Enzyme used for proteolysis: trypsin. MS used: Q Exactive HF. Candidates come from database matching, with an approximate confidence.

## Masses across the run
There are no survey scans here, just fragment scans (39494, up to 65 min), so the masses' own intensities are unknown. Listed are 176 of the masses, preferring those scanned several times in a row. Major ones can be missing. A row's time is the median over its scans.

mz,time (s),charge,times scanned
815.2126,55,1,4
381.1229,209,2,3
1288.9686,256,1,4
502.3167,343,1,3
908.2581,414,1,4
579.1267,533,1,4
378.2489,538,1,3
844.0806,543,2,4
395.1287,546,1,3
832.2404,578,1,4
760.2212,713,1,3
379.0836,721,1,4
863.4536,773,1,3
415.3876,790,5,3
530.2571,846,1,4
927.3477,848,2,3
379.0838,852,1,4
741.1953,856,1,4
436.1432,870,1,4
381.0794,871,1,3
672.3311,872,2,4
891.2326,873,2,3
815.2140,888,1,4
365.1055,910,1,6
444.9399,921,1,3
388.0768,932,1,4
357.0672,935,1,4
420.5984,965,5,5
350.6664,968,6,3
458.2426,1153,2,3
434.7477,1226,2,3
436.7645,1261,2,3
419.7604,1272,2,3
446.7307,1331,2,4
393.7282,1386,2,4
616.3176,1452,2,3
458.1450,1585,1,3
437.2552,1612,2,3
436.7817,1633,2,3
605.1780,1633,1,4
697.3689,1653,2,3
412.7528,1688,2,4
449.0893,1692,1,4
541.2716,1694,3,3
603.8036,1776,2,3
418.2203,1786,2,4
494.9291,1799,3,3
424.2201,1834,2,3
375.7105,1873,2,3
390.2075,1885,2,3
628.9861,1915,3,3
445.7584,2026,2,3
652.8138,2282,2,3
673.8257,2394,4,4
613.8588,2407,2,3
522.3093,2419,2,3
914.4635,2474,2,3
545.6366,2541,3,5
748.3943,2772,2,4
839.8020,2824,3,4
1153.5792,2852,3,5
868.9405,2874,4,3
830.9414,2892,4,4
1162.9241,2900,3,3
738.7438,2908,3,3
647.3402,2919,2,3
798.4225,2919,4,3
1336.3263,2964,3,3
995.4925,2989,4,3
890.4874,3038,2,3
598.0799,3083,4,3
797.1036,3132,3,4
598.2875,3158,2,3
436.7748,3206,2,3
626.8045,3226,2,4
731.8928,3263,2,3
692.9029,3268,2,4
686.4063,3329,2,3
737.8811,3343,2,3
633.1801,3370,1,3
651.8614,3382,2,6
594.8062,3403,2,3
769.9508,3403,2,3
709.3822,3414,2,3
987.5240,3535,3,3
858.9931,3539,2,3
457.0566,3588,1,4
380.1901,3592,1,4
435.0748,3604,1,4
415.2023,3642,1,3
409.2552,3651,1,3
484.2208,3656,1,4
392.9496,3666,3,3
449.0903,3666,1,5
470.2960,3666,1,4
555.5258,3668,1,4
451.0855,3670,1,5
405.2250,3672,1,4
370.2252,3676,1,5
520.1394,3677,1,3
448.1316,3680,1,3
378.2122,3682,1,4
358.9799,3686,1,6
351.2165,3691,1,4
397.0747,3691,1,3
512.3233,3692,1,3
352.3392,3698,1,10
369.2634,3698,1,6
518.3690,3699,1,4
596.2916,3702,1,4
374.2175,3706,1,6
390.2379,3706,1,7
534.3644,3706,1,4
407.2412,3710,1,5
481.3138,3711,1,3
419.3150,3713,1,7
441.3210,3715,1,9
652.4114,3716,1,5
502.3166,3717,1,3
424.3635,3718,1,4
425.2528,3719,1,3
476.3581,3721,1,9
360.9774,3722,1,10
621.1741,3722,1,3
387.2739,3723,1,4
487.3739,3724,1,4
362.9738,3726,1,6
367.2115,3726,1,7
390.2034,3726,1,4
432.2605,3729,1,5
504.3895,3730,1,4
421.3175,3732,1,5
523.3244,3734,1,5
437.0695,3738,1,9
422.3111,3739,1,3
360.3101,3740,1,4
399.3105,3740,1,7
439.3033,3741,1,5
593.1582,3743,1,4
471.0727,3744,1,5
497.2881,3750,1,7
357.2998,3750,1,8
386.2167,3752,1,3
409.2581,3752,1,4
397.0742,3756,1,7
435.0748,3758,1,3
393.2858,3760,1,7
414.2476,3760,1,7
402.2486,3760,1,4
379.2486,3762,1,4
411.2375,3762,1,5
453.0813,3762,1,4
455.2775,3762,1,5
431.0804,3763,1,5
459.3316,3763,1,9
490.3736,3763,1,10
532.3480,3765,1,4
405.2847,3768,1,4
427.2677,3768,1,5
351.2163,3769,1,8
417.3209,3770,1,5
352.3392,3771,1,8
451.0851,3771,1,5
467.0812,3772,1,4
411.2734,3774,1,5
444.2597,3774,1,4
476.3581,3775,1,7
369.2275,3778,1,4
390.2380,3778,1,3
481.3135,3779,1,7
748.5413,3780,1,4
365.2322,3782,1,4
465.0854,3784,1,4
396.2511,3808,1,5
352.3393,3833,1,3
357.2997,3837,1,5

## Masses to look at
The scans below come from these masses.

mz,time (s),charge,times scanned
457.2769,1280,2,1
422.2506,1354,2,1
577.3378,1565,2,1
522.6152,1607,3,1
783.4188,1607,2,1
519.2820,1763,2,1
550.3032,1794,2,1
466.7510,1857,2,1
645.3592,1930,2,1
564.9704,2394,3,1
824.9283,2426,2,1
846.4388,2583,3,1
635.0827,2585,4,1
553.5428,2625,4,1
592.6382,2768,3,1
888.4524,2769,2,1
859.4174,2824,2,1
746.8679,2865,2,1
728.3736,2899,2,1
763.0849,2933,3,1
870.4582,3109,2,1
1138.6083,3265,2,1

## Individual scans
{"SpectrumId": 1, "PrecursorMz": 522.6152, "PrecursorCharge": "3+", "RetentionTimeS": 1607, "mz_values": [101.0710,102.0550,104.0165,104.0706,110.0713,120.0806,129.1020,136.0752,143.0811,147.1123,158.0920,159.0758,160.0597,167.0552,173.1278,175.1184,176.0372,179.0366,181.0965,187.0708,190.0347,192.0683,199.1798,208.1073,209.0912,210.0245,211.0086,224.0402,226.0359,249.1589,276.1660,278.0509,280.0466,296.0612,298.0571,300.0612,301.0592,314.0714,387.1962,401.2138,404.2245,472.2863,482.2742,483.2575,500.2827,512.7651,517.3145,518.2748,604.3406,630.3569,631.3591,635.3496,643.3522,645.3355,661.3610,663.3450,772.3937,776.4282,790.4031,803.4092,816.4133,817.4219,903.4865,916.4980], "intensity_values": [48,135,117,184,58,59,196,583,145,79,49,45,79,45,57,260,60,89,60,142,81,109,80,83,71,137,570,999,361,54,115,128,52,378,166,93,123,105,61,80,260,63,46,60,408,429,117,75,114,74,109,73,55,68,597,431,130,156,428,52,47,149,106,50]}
Assigned peaks:
- 175.1184: y1
- 276.1660: y2
- 404.2245: y3
- 604.3406: y5
- 661.3610: y6
- 790.4031: y7
- 903.4865: y8
- 401.2138: b4
- 500.2827: b5
- 663.3450: b6
- 776.4282: b7
- 158.0920: y1-NH3
- 387.1962: y3-NH3
- 643.3522: y6-H2O
- 772.3937: y7-H2O
- 482.2742: b5-H2O
- 483.2575: b5-NH3
- 645.3355: b6-H2O
- 472.2863: a5
- 635.3496: a6
- 101.0710: imm. Q
- 102.0550: imm. E
- 136.0752: imm. Y
Proposed sequence: KGSQVYIEGSLQTR (almost certain)

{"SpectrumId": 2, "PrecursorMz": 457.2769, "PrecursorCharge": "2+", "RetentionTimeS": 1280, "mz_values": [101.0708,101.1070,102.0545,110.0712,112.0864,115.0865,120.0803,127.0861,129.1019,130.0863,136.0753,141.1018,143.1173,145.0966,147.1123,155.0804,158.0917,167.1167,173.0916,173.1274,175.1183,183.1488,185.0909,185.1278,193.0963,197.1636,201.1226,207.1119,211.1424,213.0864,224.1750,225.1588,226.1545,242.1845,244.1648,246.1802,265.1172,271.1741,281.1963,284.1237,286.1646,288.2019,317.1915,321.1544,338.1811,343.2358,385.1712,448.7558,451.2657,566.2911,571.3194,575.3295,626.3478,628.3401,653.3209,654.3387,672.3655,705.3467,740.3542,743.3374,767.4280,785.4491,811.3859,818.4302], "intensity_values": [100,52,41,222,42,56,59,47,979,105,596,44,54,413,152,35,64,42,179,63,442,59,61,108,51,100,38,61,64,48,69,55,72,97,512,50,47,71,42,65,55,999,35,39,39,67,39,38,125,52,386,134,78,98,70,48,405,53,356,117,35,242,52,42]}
Assigned peaks:
- 175.1183: y1
- 288.2019: y2
- 571.3194: y5
- 286.1646: y5^2
- 672.3655: y6
- 785.4491: y7
- 242.1845: b2
- 343.2358: b3
- 626.3478: b6
- 158.0917: y1-NH3
- 271.1741: y2-NH3
- 224.1750: b2-H2O
- 225.1588: b2-NH3
- 101.1070: a1
- 284.1237: int PAD
- 385.1712: int TPAD
- 112.0864: imm. R-NH3
Proposed sequence: KLTPADIR (almost certain)

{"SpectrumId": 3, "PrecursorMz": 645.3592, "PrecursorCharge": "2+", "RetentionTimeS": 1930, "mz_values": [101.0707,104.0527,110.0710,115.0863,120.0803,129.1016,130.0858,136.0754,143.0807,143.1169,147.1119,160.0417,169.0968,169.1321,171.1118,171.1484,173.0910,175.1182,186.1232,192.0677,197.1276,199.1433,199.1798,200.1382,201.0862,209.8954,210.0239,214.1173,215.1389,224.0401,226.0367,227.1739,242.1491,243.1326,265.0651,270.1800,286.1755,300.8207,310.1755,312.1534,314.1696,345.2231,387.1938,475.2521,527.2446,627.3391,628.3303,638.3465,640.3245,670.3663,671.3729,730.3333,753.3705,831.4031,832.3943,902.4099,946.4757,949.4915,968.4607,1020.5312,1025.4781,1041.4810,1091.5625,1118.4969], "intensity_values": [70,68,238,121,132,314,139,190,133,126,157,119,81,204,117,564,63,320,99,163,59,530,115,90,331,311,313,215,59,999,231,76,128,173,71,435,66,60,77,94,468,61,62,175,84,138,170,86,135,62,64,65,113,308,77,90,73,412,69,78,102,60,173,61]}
Assigned peaks:
- 147.1119: y1
- 310.1755: y2
- 638.3465: y5
- 753.3705: y6
- 949.4915: y8
- 475.2521: y8^2
- 1020.5312: y9
- 1091.5625: y10
- 199.1433: b2
- 270.1800: b3
- 129.1016: y1-H2O
- 130.0858: y1-NH3
- 171.1484: a2
- 242.1491: int VAA
- 312.1534: int PVD
- 527.2446: int PVDTN
- 640.3245: int PVDTNI
- 136.0754: imm. Y
Proposed sequence: VVAAPVDTNIYK (almost certain)

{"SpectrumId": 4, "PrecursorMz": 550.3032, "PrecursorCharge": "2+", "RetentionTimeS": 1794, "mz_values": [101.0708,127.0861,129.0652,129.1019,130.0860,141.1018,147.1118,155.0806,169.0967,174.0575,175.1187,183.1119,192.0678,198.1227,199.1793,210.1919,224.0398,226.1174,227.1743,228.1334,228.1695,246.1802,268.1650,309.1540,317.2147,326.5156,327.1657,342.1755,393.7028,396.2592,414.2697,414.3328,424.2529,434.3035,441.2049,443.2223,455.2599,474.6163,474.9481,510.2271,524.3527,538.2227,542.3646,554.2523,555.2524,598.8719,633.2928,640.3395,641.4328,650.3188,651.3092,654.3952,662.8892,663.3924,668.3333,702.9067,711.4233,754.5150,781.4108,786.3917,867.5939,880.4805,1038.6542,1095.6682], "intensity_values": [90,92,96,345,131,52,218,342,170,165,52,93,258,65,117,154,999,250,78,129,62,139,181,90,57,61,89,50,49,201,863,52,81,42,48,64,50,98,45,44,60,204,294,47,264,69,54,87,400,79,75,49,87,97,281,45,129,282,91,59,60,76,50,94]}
Assigned peaks:
- 147.1118: y1
- 786.3917: y7
- 393.7028: y7^2
- 227.1743: b2
- 129.1019: y1-H2O
- 130.0860: y1-NH3
- 199.1793: a2
Proposed sequence: LLSPEIANDK (highly likely)

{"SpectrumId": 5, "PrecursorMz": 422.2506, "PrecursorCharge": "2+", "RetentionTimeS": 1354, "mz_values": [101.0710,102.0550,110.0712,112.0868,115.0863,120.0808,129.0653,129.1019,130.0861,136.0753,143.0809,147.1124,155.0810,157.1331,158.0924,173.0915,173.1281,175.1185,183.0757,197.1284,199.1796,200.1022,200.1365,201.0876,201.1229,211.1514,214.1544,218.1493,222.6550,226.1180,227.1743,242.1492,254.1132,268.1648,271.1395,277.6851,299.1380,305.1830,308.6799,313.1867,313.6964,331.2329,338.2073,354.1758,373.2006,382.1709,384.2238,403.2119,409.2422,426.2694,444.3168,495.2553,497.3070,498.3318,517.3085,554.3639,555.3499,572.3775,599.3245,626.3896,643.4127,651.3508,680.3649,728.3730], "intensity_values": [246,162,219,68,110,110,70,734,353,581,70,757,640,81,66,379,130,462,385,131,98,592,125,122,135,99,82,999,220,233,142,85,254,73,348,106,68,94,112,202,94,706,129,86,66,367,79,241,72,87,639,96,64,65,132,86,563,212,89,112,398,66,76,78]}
Assigned peaks:
- 147.1124: y1
- 218.1493: y2
- 331.2329: y3
- 444.3168: y4
- 572.3775: y5
- 643.4127: y6
- 201.0876: b2
- 129.1019: y1-H2O
- 130.0861: y1-NH3
- 201.1229: y2-NH3
- 555.3499: y5-NH3
- 626.3896: y6-NH3
- 313.6964: y6-NH3^2
- 183.0757: b2-H2O
- 254.1132: b3-H2O
- 382.1709: b4-H2O
- 495.2553: b5-H2O
- 680.3649: b7-NH3
- 102.0550: a1
- 173.0915: a2
- 115.0863: int AA-CO
- 143.0809: int AA
- 199.1796: int IL-CO
- 200.1022: int AQ
- 214.1544: int QI-CO
- 227.1743: int IL
- 242.1492: int QI
- 271.1395: int AAQ
- 313.1867: int AQI
- 384.2238: int AAQI
- 426.2694: int AQIL
- 101.0710: imm. Q
Proposed sequence: EAAQILAK (almost certain)

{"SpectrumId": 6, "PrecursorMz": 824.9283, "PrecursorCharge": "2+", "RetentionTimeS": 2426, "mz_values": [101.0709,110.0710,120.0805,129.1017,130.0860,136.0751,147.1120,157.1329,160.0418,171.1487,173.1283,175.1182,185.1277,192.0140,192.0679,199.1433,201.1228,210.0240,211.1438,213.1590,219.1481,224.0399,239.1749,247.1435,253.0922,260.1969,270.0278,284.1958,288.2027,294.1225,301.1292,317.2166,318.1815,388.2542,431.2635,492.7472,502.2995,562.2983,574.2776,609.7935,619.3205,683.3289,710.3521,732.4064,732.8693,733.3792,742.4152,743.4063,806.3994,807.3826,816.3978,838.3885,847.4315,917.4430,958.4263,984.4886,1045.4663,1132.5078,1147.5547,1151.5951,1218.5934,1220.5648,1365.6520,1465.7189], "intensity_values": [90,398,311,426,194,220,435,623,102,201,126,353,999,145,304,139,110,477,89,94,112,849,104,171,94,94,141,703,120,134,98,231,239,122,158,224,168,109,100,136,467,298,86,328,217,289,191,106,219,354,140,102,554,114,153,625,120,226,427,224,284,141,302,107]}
Assigned peaks:
- 147.1120: y1
- 260.1969: y2
- 317.2166: y3
- 388.2542: y4
- 562.2983: y5
- 619.3205: y6
- 732.4064: y7
- 847.4315: y8
- 984.4886: y9
- 492.7472: y9^2
- 1147.5547: y10
- 574.2776: y10^2
- 1218.5934: y11
- 609.7935: y11^2
- 1365.6520: y12
- 683.3289: y12^2
- 732.8693: y13^2
- 185.1277: b2
- 284.1958: b3
- 431.2635: b4
- 502.2995: b5
- 917.4430: b8
- 129.1017: y1-H2O
- 130.0860: y1-NH3
- 157.1329: a2
- 213.1590: int IV
- 219.1481: int VF-CO
- 247.1435: int VF
- 253.0922: int HD
- 301.1292: int YH
- 318.1815: int VFA
- 110.0710: imm. H
- 120.0805: imm. F
- 136.0751: imm. Y
Proposed sequence: AIVFAYHDIGC[+71.0371]AGLK (highly likely)

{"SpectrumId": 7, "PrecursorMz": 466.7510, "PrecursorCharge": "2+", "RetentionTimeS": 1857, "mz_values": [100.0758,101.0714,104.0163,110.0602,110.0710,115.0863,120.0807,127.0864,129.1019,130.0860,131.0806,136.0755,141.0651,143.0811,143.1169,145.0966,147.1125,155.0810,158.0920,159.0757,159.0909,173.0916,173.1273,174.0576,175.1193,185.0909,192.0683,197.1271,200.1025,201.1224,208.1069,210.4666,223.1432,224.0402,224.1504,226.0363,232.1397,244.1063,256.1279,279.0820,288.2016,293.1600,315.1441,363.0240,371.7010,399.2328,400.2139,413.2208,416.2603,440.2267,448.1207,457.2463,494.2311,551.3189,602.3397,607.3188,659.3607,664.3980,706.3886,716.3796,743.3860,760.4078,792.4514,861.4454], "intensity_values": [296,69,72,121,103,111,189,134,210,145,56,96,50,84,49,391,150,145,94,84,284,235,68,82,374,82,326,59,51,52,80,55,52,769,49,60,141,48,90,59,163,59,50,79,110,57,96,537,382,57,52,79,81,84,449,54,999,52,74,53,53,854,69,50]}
Assigned peaks:
- 175.1193: y1
- 288.2016: y2
- 416.2603: y3
- 602.3397: y4
- 659.3607: y5
- 760.4078: y6
- 173.0916: b2
- 158.0920: y1-NH3
- 399.2328: y3-NH3
- 293.1600: y4-NH3^2
- 743.3860: y6-NH3
- 371.7010: y6-H2O^2
- 155.0810: b2-H2O
- 256.1279: b3-H2O
- 145.0966: a2
- 131.0806: int TG-CO
- 141.0651: int TG-H2O
- 159.0757: int TG
- 244.1063: int GW
- 315.1441: int WQ
- 101.0714: imm. Q
- 159.0909: imm. W
Proposed sequence: ATTGWQLR (almost certain)

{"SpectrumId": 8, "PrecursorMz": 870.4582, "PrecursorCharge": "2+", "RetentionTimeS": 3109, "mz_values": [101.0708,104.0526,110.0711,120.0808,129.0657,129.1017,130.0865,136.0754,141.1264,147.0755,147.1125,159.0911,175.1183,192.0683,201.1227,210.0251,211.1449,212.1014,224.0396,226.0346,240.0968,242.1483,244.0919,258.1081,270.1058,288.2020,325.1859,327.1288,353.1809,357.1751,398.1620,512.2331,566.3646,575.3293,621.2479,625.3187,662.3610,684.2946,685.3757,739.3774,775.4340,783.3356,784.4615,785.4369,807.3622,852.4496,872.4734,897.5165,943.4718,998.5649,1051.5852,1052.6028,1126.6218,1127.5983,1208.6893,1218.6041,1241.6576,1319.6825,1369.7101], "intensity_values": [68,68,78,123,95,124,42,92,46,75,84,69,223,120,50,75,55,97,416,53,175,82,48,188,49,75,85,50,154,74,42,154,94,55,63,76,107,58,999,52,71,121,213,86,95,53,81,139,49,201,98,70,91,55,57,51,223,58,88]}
Assigned peaks:
- 175.1183: y1
- 288.2020: y2
- 685.3757: y5
- 784.4615: y6
- 897.5165: y7
- 998.5649: y8
- 1126.6218: y9
- 1241.6576: y10
- 1369.7101: y11
- 258.1081: b2
- 240.0968: b2-H2O
- 353.1809: b3-H2O
- 212.1014: int PN
- 242.1483: int QL
- 244.0919: int QD
- 357.1751: int LQD
- 101.0708: imm. Q
- 159.0911: imm. W
Proposed sequence: EQLQDQTLVPNWLR (almost certain)

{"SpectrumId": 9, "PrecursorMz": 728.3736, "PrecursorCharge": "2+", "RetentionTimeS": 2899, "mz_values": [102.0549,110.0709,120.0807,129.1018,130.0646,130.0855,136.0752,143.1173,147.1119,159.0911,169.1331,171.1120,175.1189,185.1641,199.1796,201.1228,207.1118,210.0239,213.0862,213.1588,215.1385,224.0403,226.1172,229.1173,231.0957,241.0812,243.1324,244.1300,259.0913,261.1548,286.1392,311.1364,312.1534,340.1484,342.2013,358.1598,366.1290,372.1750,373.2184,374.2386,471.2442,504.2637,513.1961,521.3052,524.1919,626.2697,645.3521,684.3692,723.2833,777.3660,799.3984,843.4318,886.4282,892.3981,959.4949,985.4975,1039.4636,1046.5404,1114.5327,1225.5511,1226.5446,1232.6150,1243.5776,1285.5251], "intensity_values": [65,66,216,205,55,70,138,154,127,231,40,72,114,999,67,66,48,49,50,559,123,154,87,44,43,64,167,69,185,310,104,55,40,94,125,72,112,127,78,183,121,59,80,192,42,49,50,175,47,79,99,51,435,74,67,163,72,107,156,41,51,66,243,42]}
Assigned peaks:
- 147.1119: y1
- 261.1548: y2
- 374.2386: y3
- 521.3052: y4
- 684.3692: y5
- 799.3984: y6
- 886.4282: y7
- 985.4975: y8
- 1114.5327: y9
- 1243.5776: y10
- 213.1588: b2
- 342.2013: b3
- 471.2442: b4
- 129.1018: y1-H2O
- 130.0855: y1-NH3
- 244.1300: y2-NH3
- 1226.5446: y10-NH3
- 185.1641: a2
- 201.1228: int EV-CO
- 215.1385: int LE-CO
- 229.1173: int EV
- 231.0957: int EE-CO
- 241.0812: int EE-H2O
- 243.1324: int LE
- 259.0913: int EE
- 311.1364: int YF
- 340.1484: int EEV-H2O
- 358.1598: int EEV
- 366.1290: int SDY
- 372.1750: int LEE
- 513.1961: int SDYF
- 102.0549: imm. E
- 120.0807: imm. F
- 136.0752: imm. Y
Proposed sequence: VLEEVSDYFLNK (almost certain)

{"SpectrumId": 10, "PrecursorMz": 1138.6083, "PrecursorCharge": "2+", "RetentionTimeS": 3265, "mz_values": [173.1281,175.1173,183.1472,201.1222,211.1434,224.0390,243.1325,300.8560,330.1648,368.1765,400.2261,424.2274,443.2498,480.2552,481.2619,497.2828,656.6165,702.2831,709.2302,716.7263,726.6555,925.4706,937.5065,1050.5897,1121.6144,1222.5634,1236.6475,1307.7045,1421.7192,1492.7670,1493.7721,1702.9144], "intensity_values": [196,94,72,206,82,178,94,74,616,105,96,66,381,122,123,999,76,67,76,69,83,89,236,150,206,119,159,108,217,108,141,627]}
Assigned peaks:
- 175.1173: y1
- 400.2261: y3
- 497.2828: y4
- 937.5065: y8
- 1050.5897: y9
- 1121.6144: y10
- 1236.6475: y11
- 1307.7045: y12
- 1421.7192: y13
- 1492.7670: y14
- 1702.9144: y16
- 201.1222: b2
- 330.1648: b3
- 443.2498: b4
- 480.2552: y4-NH3
- 173.1281: a2
- 183.1472: int PL-CO
- 211.1434: int PL
- 243.1325: int LE
- 1493.7721: y14 iso1
Proposed sequence: SLELMPLANADAIAQQLPPQR (almost certain)

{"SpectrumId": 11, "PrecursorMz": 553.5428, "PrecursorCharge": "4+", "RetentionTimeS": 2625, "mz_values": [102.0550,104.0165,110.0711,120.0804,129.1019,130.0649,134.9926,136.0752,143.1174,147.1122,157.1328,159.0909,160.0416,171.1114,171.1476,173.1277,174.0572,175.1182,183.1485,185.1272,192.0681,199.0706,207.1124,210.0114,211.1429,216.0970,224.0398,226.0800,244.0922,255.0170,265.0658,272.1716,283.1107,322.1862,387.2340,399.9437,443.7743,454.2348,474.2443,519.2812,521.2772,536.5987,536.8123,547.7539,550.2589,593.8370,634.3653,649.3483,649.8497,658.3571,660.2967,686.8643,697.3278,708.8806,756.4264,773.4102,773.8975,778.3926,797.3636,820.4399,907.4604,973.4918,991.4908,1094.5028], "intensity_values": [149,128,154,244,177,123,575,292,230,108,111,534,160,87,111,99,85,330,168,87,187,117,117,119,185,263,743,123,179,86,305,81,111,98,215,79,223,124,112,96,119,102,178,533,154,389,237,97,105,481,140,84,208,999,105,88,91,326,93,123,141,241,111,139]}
Assigned peaks:
- 175.1182: y1
- 272.1716: y2
- 474.2443: y4
- 797.3636: y7
- 1094.5028: y10
- 547.7539: y10^2
- 322.1862: b3
- 521.2772: b5
- 634.3653: b6
- 820.4399: b7
- 102.0550: imm. E
- 110.0711: imm. H
- 159.0909: imm. W
Proposed sequence: LHAAQLWIALPAEHADMAPR (highly likely)

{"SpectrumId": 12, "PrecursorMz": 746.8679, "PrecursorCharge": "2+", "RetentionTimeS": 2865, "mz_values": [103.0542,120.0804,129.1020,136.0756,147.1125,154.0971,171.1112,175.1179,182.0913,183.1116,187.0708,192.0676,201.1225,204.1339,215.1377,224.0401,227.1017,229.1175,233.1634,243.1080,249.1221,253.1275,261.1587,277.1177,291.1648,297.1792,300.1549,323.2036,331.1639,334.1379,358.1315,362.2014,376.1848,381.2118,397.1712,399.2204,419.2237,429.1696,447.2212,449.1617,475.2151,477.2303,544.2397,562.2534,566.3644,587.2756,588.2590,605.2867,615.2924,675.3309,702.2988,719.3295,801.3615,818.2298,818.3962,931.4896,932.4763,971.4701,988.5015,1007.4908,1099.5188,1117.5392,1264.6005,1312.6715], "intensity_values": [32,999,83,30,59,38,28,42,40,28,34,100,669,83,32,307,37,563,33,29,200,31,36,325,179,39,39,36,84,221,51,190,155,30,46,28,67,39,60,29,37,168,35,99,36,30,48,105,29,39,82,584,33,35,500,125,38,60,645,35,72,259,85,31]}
Assigned peaks:
- 147.1125: y1
- 204.1339: y2
- 291.1648: y3
- 362.2014: y4
- 477.2303: y5
- 605.2867: y6
- 719.3295: y7
- 818.3962: y8
- 931.4896: y9
- 988.5015: y10
- 1117.5392: y11
- 1264.6005: y12
- 229.1175: b2
- 376.1848: b3
- 562.2534: b5
- 675.3309: b6
- 129.1020: y1-H2O
- 587.2756: y6-H2O
- 588.2590: y6-NH3
- 702.2988: y7-NH3
- 801.3615: y8-NH3
- 971.4701: y10-NH3
- 544.2397: b5-H2O
- 201.1225: a2
- 171.1112: int GL
- 187.0708: int EG
- 233.1634: int LF-CO
- 243.1080: int NQ
- 249.1221: int FE-CO
- 261.1587: int LF
- 277.1177: int FE
- 300.1549: int EGL
- 334.1379: int FEG
- 358.1315: int NQD
- 399.2204: int EGLV
- 429.1696: int NQDA
- 447.2212: int LFEG
- 120.0804: imm. F
Proposed sequence: DLFEGLVNQDASGK (almost certain)

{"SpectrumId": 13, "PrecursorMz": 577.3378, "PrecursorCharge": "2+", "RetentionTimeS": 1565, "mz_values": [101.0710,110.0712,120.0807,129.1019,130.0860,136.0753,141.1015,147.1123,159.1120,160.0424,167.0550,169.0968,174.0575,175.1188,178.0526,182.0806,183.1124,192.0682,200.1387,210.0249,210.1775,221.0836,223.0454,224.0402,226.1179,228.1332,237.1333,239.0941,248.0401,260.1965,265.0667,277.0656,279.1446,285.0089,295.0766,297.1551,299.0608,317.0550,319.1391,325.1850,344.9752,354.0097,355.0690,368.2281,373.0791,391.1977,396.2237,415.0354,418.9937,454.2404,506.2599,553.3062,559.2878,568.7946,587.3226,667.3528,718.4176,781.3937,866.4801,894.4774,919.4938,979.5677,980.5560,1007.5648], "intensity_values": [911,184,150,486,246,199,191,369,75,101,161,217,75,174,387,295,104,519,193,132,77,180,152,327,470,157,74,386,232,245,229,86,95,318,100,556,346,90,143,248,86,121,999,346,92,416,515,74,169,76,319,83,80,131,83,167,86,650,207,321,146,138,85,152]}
Assigned peaks:
- 147.1123: y1
- 260.1965: y2
- 454.2404: b4
- 553.3062: b5
- 667.3528: b6
- 781.3937: b7
- 391.1977: b7^2
- 894.4774: b8
- 1007.5648: b9
- 129.1019: y1-H2O
- 130.0860: y1-NH3
- 237.1333: b2-NH3
- 866.4801: a8
- 979.5677: a9
Proposed sequence: RPEAVNNLLK (almost certain)

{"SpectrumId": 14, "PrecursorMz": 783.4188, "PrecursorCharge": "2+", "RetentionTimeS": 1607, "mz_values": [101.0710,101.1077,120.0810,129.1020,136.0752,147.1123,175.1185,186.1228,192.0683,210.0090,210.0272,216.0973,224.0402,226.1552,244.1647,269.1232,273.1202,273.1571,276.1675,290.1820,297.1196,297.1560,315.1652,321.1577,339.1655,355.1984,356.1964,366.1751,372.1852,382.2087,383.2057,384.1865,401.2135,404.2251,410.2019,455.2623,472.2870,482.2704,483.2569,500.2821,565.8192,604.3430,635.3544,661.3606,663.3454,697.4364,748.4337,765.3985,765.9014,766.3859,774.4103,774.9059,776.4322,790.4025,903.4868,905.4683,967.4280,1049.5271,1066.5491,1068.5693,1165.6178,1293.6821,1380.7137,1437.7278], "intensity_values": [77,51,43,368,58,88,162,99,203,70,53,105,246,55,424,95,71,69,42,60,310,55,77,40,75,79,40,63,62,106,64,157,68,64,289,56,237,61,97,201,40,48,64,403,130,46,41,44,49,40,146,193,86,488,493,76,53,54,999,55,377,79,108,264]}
The same neutral mass as scan 1, in a different charge state and at about the same time. The peaks in common include that scan's b7, y1, y2, y3, y5, y6, y7 and y8.
Assigned peaks:
- 175.1185: y1
- 276.1675: y2
- 404.2251: y3
- 604.3430: y5
- 661.3606: y6
- 790.4025: y7
- 903.4868: y8
- 1066.5491: y9
- 1165.6178: y10
- 1293.6821: y11
- 1380.7137: y12
- 1437.7278: y13
- 186.1228: b2
- 273.1571: b3
- 401.2135: b4
- 500.2821: b5
- 663.3454: b6
- 776.4322: b7
- 905.4683: b8
- 1049.5271: b10
- 383.2057: b4-H2O
- 384.1865: b4-NH3
- 482.2704: b5-H2O
- 483.2569: b5-NH3
- 101.1077: a1
- 472.2870: a5
- 635.3544: a6
- 748.4337: a7
- 774.4103: p-H2O^2
- 774.9059: p-NH3^2
- 216.0973: int SQ
- 273.1202: int GSQ
- 297.1560: int SQV-H2O
- 315.1652: int SQV
- 372.1852: int GSQV
- 101.0710: imm. Q
- 136.0752: imm. Y
Proposed sequence: KGSQVYIEGSLQTR (almost certain)

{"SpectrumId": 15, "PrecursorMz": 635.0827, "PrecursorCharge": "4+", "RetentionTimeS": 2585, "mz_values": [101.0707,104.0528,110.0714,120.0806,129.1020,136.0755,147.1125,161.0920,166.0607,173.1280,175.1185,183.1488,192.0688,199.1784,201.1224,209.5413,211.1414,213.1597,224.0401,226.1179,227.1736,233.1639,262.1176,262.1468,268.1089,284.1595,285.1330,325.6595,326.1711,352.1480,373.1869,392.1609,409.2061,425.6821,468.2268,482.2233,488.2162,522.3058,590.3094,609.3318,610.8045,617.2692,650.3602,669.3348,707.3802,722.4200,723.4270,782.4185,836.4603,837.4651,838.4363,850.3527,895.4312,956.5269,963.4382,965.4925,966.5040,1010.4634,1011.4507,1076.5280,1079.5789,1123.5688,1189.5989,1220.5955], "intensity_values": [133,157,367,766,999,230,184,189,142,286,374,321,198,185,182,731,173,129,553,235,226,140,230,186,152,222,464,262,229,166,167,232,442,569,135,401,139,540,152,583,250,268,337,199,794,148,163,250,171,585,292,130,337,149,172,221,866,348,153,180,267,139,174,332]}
Assigned peaks:
- 175.1185: y1
- 522.3058: y4
- 650.3602: y6
- 707.3802: y7
- 895.4312: y9
- 1010.4634: y10
- 1123.5688: y11
- 1220.5955: y12
- 610.8045: y12^2
- 285.1330: b2
- 850.3527: b7
- 425.6821: b7^2
- 963.4382: b8
- 482.2233: b8^2
- 1076.5280: b9
- 1189.5989: b10
- 326.1711: int PLD
- 101.0707: imm. Q
- 104.0528: imm. M
- 110.0714: imm. H
- 120.0806: imm. F
Proposed sequence: FHQQHGDIILKPLDGMGGASIFR (almost certain)

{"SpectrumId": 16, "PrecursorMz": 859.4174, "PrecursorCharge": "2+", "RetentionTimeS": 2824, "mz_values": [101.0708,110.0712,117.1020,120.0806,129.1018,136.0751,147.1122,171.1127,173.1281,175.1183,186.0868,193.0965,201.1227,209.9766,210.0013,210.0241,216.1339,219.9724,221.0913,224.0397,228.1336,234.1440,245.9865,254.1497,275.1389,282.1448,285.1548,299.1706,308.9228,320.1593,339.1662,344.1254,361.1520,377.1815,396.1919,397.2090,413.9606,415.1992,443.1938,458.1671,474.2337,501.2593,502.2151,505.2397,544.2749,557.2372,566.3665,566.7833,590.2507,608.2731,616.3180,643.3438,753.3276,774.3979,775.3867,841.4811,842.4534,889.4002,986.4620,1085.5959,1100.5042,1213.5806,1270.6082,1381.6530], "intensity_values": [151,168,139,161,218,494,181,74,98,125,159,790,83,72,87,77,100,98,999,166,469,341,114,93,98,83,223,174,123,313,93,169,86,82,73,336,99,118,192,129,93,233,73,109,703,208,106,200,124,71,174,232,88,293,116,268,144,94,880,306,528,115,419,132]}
Assigned peaks:
- 147.1122: y1
- 234.1440: y2
- 397.2090: y3
- 544.2749: y4
- 643.3438: y5
- 986.4620: y8
- 1100.5042: y9
- 1213.5806: y10
- 1270.6082: y11
- 221.0913: b2
- 320.1593: b3
- 505.2397: b5
- 129.1018: y1-H2O
- 216.1339: y2-H2O
- 1381.6530: y12-NH3
- 193.0965: a2
- 171.1127: int GI
- 186.0868: int QG
- 228.1336: int VQ
- 285.1548: int VQG
- 299.1706: int QGI
- 344.1254: int PDM
- 443.1938: int PDMV
- 458.1671: int NPDM
- 753.3276: int PDMVFY
- 101.0708: imm. Q
- 120.0806: imm. F
- 136.0751: imm. Y
Proposed sequence: GYVQGINPDMVFYSK (almost certain)

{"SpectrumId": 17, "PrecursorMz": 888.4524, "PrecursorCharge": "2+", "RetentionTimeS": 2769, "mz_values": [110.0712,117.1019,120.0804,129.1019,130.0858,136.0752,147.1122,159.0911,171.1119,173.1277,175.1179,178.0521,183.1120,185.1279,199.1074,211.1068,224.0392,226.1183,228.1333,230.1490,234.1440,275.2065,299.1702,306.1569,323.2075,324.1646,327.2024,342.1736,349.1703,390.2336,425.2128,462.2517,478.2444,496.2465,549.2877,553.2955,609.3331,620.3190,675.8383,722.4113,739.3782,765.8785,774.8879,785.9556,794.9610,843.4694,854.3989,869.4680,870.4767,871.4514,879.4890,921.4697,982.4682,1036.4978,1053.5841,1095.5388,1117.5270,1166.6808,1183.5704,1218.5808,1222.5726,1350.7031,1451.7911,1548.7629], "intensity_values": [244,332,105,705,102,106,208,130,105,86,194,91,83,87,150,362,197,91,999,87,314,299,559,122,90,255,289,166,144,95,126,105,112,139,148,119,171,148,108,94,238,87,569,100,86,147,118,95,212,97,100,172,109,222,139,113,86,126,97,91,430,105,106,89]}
Assigned peaks:
- 147.1122: y1
- 234.1440: y2
- 349.1703: y3
- 462.2517: y4
- 549.2877: y5
- 620.3190: y6
- 921.4697: y9
- 1036.4978: y10
- 1222.5726: y11
- 675.8383: y12^2
- 1548.7629: y14
- 774.8879: y14^2
- 228.1333: b2
- 129.1019: y1-H2O
- 130.0858: y1-NH3
- 765.8785: y14-H2O^2
- 211.1068: b2-NH3
- 327.2024: int PTK
- 159.0911: imm. W
Proposed sequence: LNPTKWDGMLASLDSK (almost certain)
Likely co-fragmented peptide: VQALEEANNDLENKIQDWYDKK, charge 3, m/z 888.44; its peaks: y2 275.2065, b3 299.1702, y3 390.2336, y4 553.2955, y5 739.3782, y6 854.3989, y8 1095.5388

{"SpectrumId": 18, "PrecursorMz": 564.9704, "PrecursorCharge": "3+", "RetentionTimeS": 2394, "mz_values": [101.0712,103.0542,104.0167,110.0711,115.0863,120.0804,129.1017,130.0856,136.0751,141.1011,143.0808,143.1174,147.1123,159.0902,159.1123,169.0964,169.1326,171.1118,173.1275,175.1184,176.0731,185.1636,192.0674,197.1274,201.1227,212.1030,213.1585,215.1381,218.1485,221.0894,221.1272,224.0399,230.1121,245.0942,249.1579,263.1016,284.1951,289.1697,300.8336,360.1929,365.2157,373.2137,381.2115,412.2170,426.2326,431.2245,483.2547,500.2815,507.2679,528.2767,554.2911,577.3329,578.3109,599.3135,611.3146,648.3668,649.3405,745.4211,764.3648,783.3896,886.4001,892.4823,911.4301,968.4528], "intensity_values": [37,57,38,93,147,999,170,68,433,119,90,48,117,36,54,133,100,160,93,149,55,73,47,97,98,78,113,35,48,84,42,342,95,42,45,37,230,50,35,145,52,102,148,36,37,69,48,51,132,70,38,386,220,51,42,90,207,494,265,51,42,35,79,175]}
Assigned peaks:
- 147.1123: y1
- 218.1485: y2
- 381.2115: y3
- 577.3329: y5
- 289.1697: y5^2
- 648.3668: y6
- 745.4211: y7
- 373.2137: y7^2
- 892.4823: y8
- 143.0808: b2
- 230.1121: b3
- 129.1017: y1-H2O
- 130.0856: y1-NH3
- 201.1227: y2-NH3
- 212.1030: b3-H2O
- 426.2326: b5-H2O
- 483.2547: b6-H2O
- 554.2911: b7-H2O
- 611.3146: b8-H2O
- 783.3896: b10-H2O
- 115.0863: a2
- 141.1011: int PA-CO
- 169.0964: int PA
- 169.1326: int PV-CO
- 197.1274: int PV
- 215.1381: int LT
- 360.1929: int PVY
- 365.2157: int PAPV
- 431.2245: int APVY
- 528.2767: int PAPVY
- 599.3135: int PAPVYA
- 120.0804: imm. F
- 136.0751: imm. Y
Proposed sequence: AASLTGAGATFPAPVYAK (almost certain)

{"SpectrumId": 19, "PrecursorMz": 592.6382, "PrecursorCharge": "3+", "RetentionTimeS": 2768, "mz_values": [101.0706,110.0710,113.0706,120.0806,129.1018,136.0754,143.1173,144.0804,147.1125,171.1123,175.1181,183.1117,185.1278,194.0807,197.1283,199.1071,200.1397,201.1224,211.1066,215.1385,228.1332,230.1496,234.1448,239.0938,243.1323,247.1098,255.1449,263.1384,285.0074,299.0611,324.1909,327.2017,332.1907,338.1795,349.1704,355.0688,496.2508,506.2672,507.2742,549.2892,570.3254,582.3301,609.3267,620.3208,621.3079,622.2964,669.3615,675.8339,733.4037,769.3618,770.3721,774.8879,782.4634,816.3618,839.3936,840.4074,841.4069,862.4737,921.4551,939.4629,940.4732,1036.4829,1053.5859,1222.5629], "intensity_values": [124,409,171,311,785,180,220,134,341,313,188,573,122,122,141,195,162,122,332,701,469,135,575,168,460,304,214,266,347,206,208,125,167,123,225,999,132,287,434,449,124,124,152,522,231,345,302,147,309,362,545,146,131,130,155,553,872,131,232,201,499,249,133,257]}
The same neutral mass as scan 17, at another charge and at about the same time. Recurring here: scan 17's y3, y5, y6, y9, y10, y11, y12^2 and y14^2.
Assigned peaks:
- 147.1125: y1
- 234.1448: y2
- 349.1704: y3
- 549.2892: y5
- 620.3208: y6
- 733.4037: y7
- 921.4551: y9
- 1036.4829: y10
- 1222.5629: y11
- 675.8339: y12^2
- 774.8879: y14^2
- 228.1332: b2
- 129.1018: y1-H2O
- 211.1066: b2-NH3
- 200.1397: a2
- 327.2017: int PTK
Proposed sequence: LNPTKWDGMLASLDSK (almost certain)

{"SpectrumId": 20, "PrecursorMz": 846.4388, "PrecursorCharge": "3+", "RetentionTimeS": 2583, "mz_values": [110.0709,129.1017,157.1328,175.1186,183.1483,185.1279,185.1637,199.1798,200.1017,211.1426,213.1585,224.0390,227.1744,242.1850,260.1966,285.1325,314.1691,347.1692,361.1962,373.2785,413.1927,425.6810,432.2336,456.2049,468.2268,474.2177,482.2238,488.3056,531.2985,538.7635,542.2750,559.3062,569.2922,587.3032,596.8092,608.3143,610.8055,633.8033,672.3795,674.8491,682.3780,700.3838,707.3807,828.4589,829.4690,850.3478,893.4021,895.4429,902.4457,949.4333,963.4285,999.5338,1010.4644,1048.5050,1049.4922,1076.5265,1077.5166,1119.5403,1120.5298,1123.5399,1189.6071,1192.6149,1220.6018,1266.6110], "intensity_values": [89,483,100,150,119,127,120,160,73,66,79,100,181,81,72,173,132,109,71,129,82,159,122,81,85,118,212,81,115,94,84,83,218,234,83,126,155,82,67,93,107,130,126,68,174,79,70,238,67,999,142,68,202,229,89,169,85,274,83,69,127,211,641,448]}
The same neutral mass as scan 15, in a different charge state and at about the same time. Shared peaks include scan 15's b9, b10, y1, y7, y9, y10, y12 and y12^2.
Assigned peaks:
- 175.1186: y1
- 707.3807: y7
- 895.4429: y9
- 1010.4644: y10
- 1123.5399: y11
- 1220.6018: y12
- 610.8055: y12^2
- 674.8491: y13^2
- 285.1325: b2
- 413.1927: b3
- 850.3478: b7
- 425.6810: b7^2
- 963.4285: b8
- 482.2238: b8^2
- 1076.5265: b9
- 538.7635: b9^2
- 1189.6071: b10
- 110.0709: imm. H
Proposed sequence: FHQQHGDIILKPLDGMGGASIFR (almost certain)

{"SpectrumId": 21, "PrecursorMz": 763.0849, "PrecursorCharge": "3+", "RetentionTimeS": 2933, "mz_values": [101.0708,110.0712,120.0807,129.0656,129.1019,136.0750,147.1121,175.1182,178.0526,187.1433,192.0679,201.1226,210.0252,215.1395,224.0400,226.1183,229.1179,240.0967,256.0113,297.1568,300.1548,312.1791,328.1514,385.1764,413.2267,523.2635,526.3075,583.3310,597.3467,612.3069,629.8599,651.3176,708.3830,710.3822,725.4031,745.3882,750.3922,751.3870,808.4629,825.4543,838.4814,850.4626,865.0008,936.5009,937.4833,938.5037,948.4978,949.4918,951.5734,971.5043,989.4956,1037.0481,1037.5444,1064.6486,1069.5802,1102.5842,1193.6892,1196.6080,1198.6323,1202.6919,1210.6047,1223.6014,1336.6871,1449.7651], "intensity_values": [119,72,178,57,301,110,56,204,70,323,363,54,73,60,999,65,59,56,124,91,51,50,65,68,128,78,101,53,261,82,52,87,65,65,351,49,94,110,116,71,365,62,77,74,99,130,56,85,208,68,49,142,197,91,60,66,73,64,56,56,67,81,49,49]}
Assigned peaks:
- 175.1182: y1
- 312.1791: y2
- 413.2267: y3
- 526.3075: y4
- 597.3467: y5
- 725.4031: y6
- 838.4814: y7
- 951.5734: y8
- 1064.6486: y9
- 1193.6892: y10
- 710.3822: b6
- 1223.6014: b10
- 612.3069: b10^2
- 1336.6871: b11
- 1449.7651: b12
- 708.3830: y6-NH3
- 948.4978: b8-H2O
- 949.4918: b8-NH3
- 101.0708: imm. Q
- 110.0712: imm. H
- 120.0807: imm. F
- 136.0750: imm. Y
Proposed sequence: KLGYTFQQQELLLQALTHR (highly likely)

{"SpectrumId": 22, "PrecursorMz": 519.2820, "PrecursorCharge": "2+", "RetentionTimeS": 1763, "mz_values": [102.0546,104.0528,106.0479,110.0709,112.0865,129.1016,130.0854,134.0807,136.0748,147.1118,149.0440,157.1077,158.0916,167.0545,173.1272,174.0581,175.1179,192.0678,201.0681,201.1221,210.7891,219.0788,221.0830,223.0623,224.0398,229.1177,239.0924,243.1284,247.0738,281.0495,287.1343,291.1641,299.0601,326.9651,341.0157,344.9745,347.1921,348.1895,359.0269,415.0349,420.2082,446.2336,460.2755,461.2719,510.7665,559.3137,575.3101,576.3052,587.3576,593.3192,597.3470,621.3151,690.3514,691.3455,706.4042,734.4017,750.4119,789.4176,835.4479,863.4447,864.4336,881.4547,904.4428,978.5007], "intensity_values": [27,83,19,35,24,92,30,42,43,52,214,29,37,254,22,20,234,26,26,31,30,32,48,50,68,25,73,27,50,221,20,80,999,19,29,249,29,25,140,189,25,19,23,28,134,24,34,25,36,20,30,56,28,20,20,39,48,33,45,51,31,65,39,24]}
Assigned peaks:
- 175.1179: y1
- 587.3576: y5
- 750.4119: y6
- 881.4547: y7
- 621.3151: b5
- 734.4017: b6
- 863.4447: b7
- 157.1077: y1-H2O
- 158.0916: y1-NH3
- 287.1343: y2-NH3
- 864.4336: y7-NH3
- 593.3192: a5
- 706.4042: a6
- 835.4479: a7
- 510.7665: p-NH3^2
- 102.0546: imm. E
- 104.0528: imm. M
- 112.0865: imm. R-NH3
- 136.0748: imm. Y
Proposed sequence: RMYGILER (almost certain)

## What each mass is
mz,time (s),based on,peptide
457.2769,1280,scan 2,KLTPADIR
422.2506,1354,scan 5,EAAQILAK
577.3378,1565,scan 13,RPEAVNNLLK
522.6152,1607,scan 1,KGSQVYIEGSLQTR
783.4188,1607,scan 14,KGSQVYIEGSLQTR
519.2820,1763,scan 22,RMYGILER
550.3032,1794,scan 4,LLSPEIANDK
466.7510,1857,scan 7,ATTGWQLR
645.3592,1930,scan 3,VVAAPVDTNIYK
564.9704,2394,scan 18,AASLTGAGATFPAPVYAK
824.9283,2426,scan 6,AIVFAYHDIGC[+71.0371]AGLK
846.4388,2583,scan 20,FHQQHGDIILKPLDGMGGASIFR
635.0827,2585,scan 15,FHQQHGDIILKPLDGMGGASIFR
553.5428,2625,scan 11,LHAAQLWIALPAEHADMAPR
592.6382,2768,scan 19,LNPTKWDGMLASLDSK
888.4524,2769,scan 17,LNPTKWDGMLASLDSK
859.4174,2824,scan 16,GYVQGINPDMVFYSK
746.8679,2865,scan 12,DLFEGLVNQDASGK
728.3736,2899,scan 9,VLEEVSDYFLNK
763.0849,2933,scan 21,KLGYTFQQQELLLQALTHR
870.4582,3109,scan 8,EQLQDQTLVPNWLR
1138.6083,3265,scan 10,SLELMPLANADAIAQQLPPQR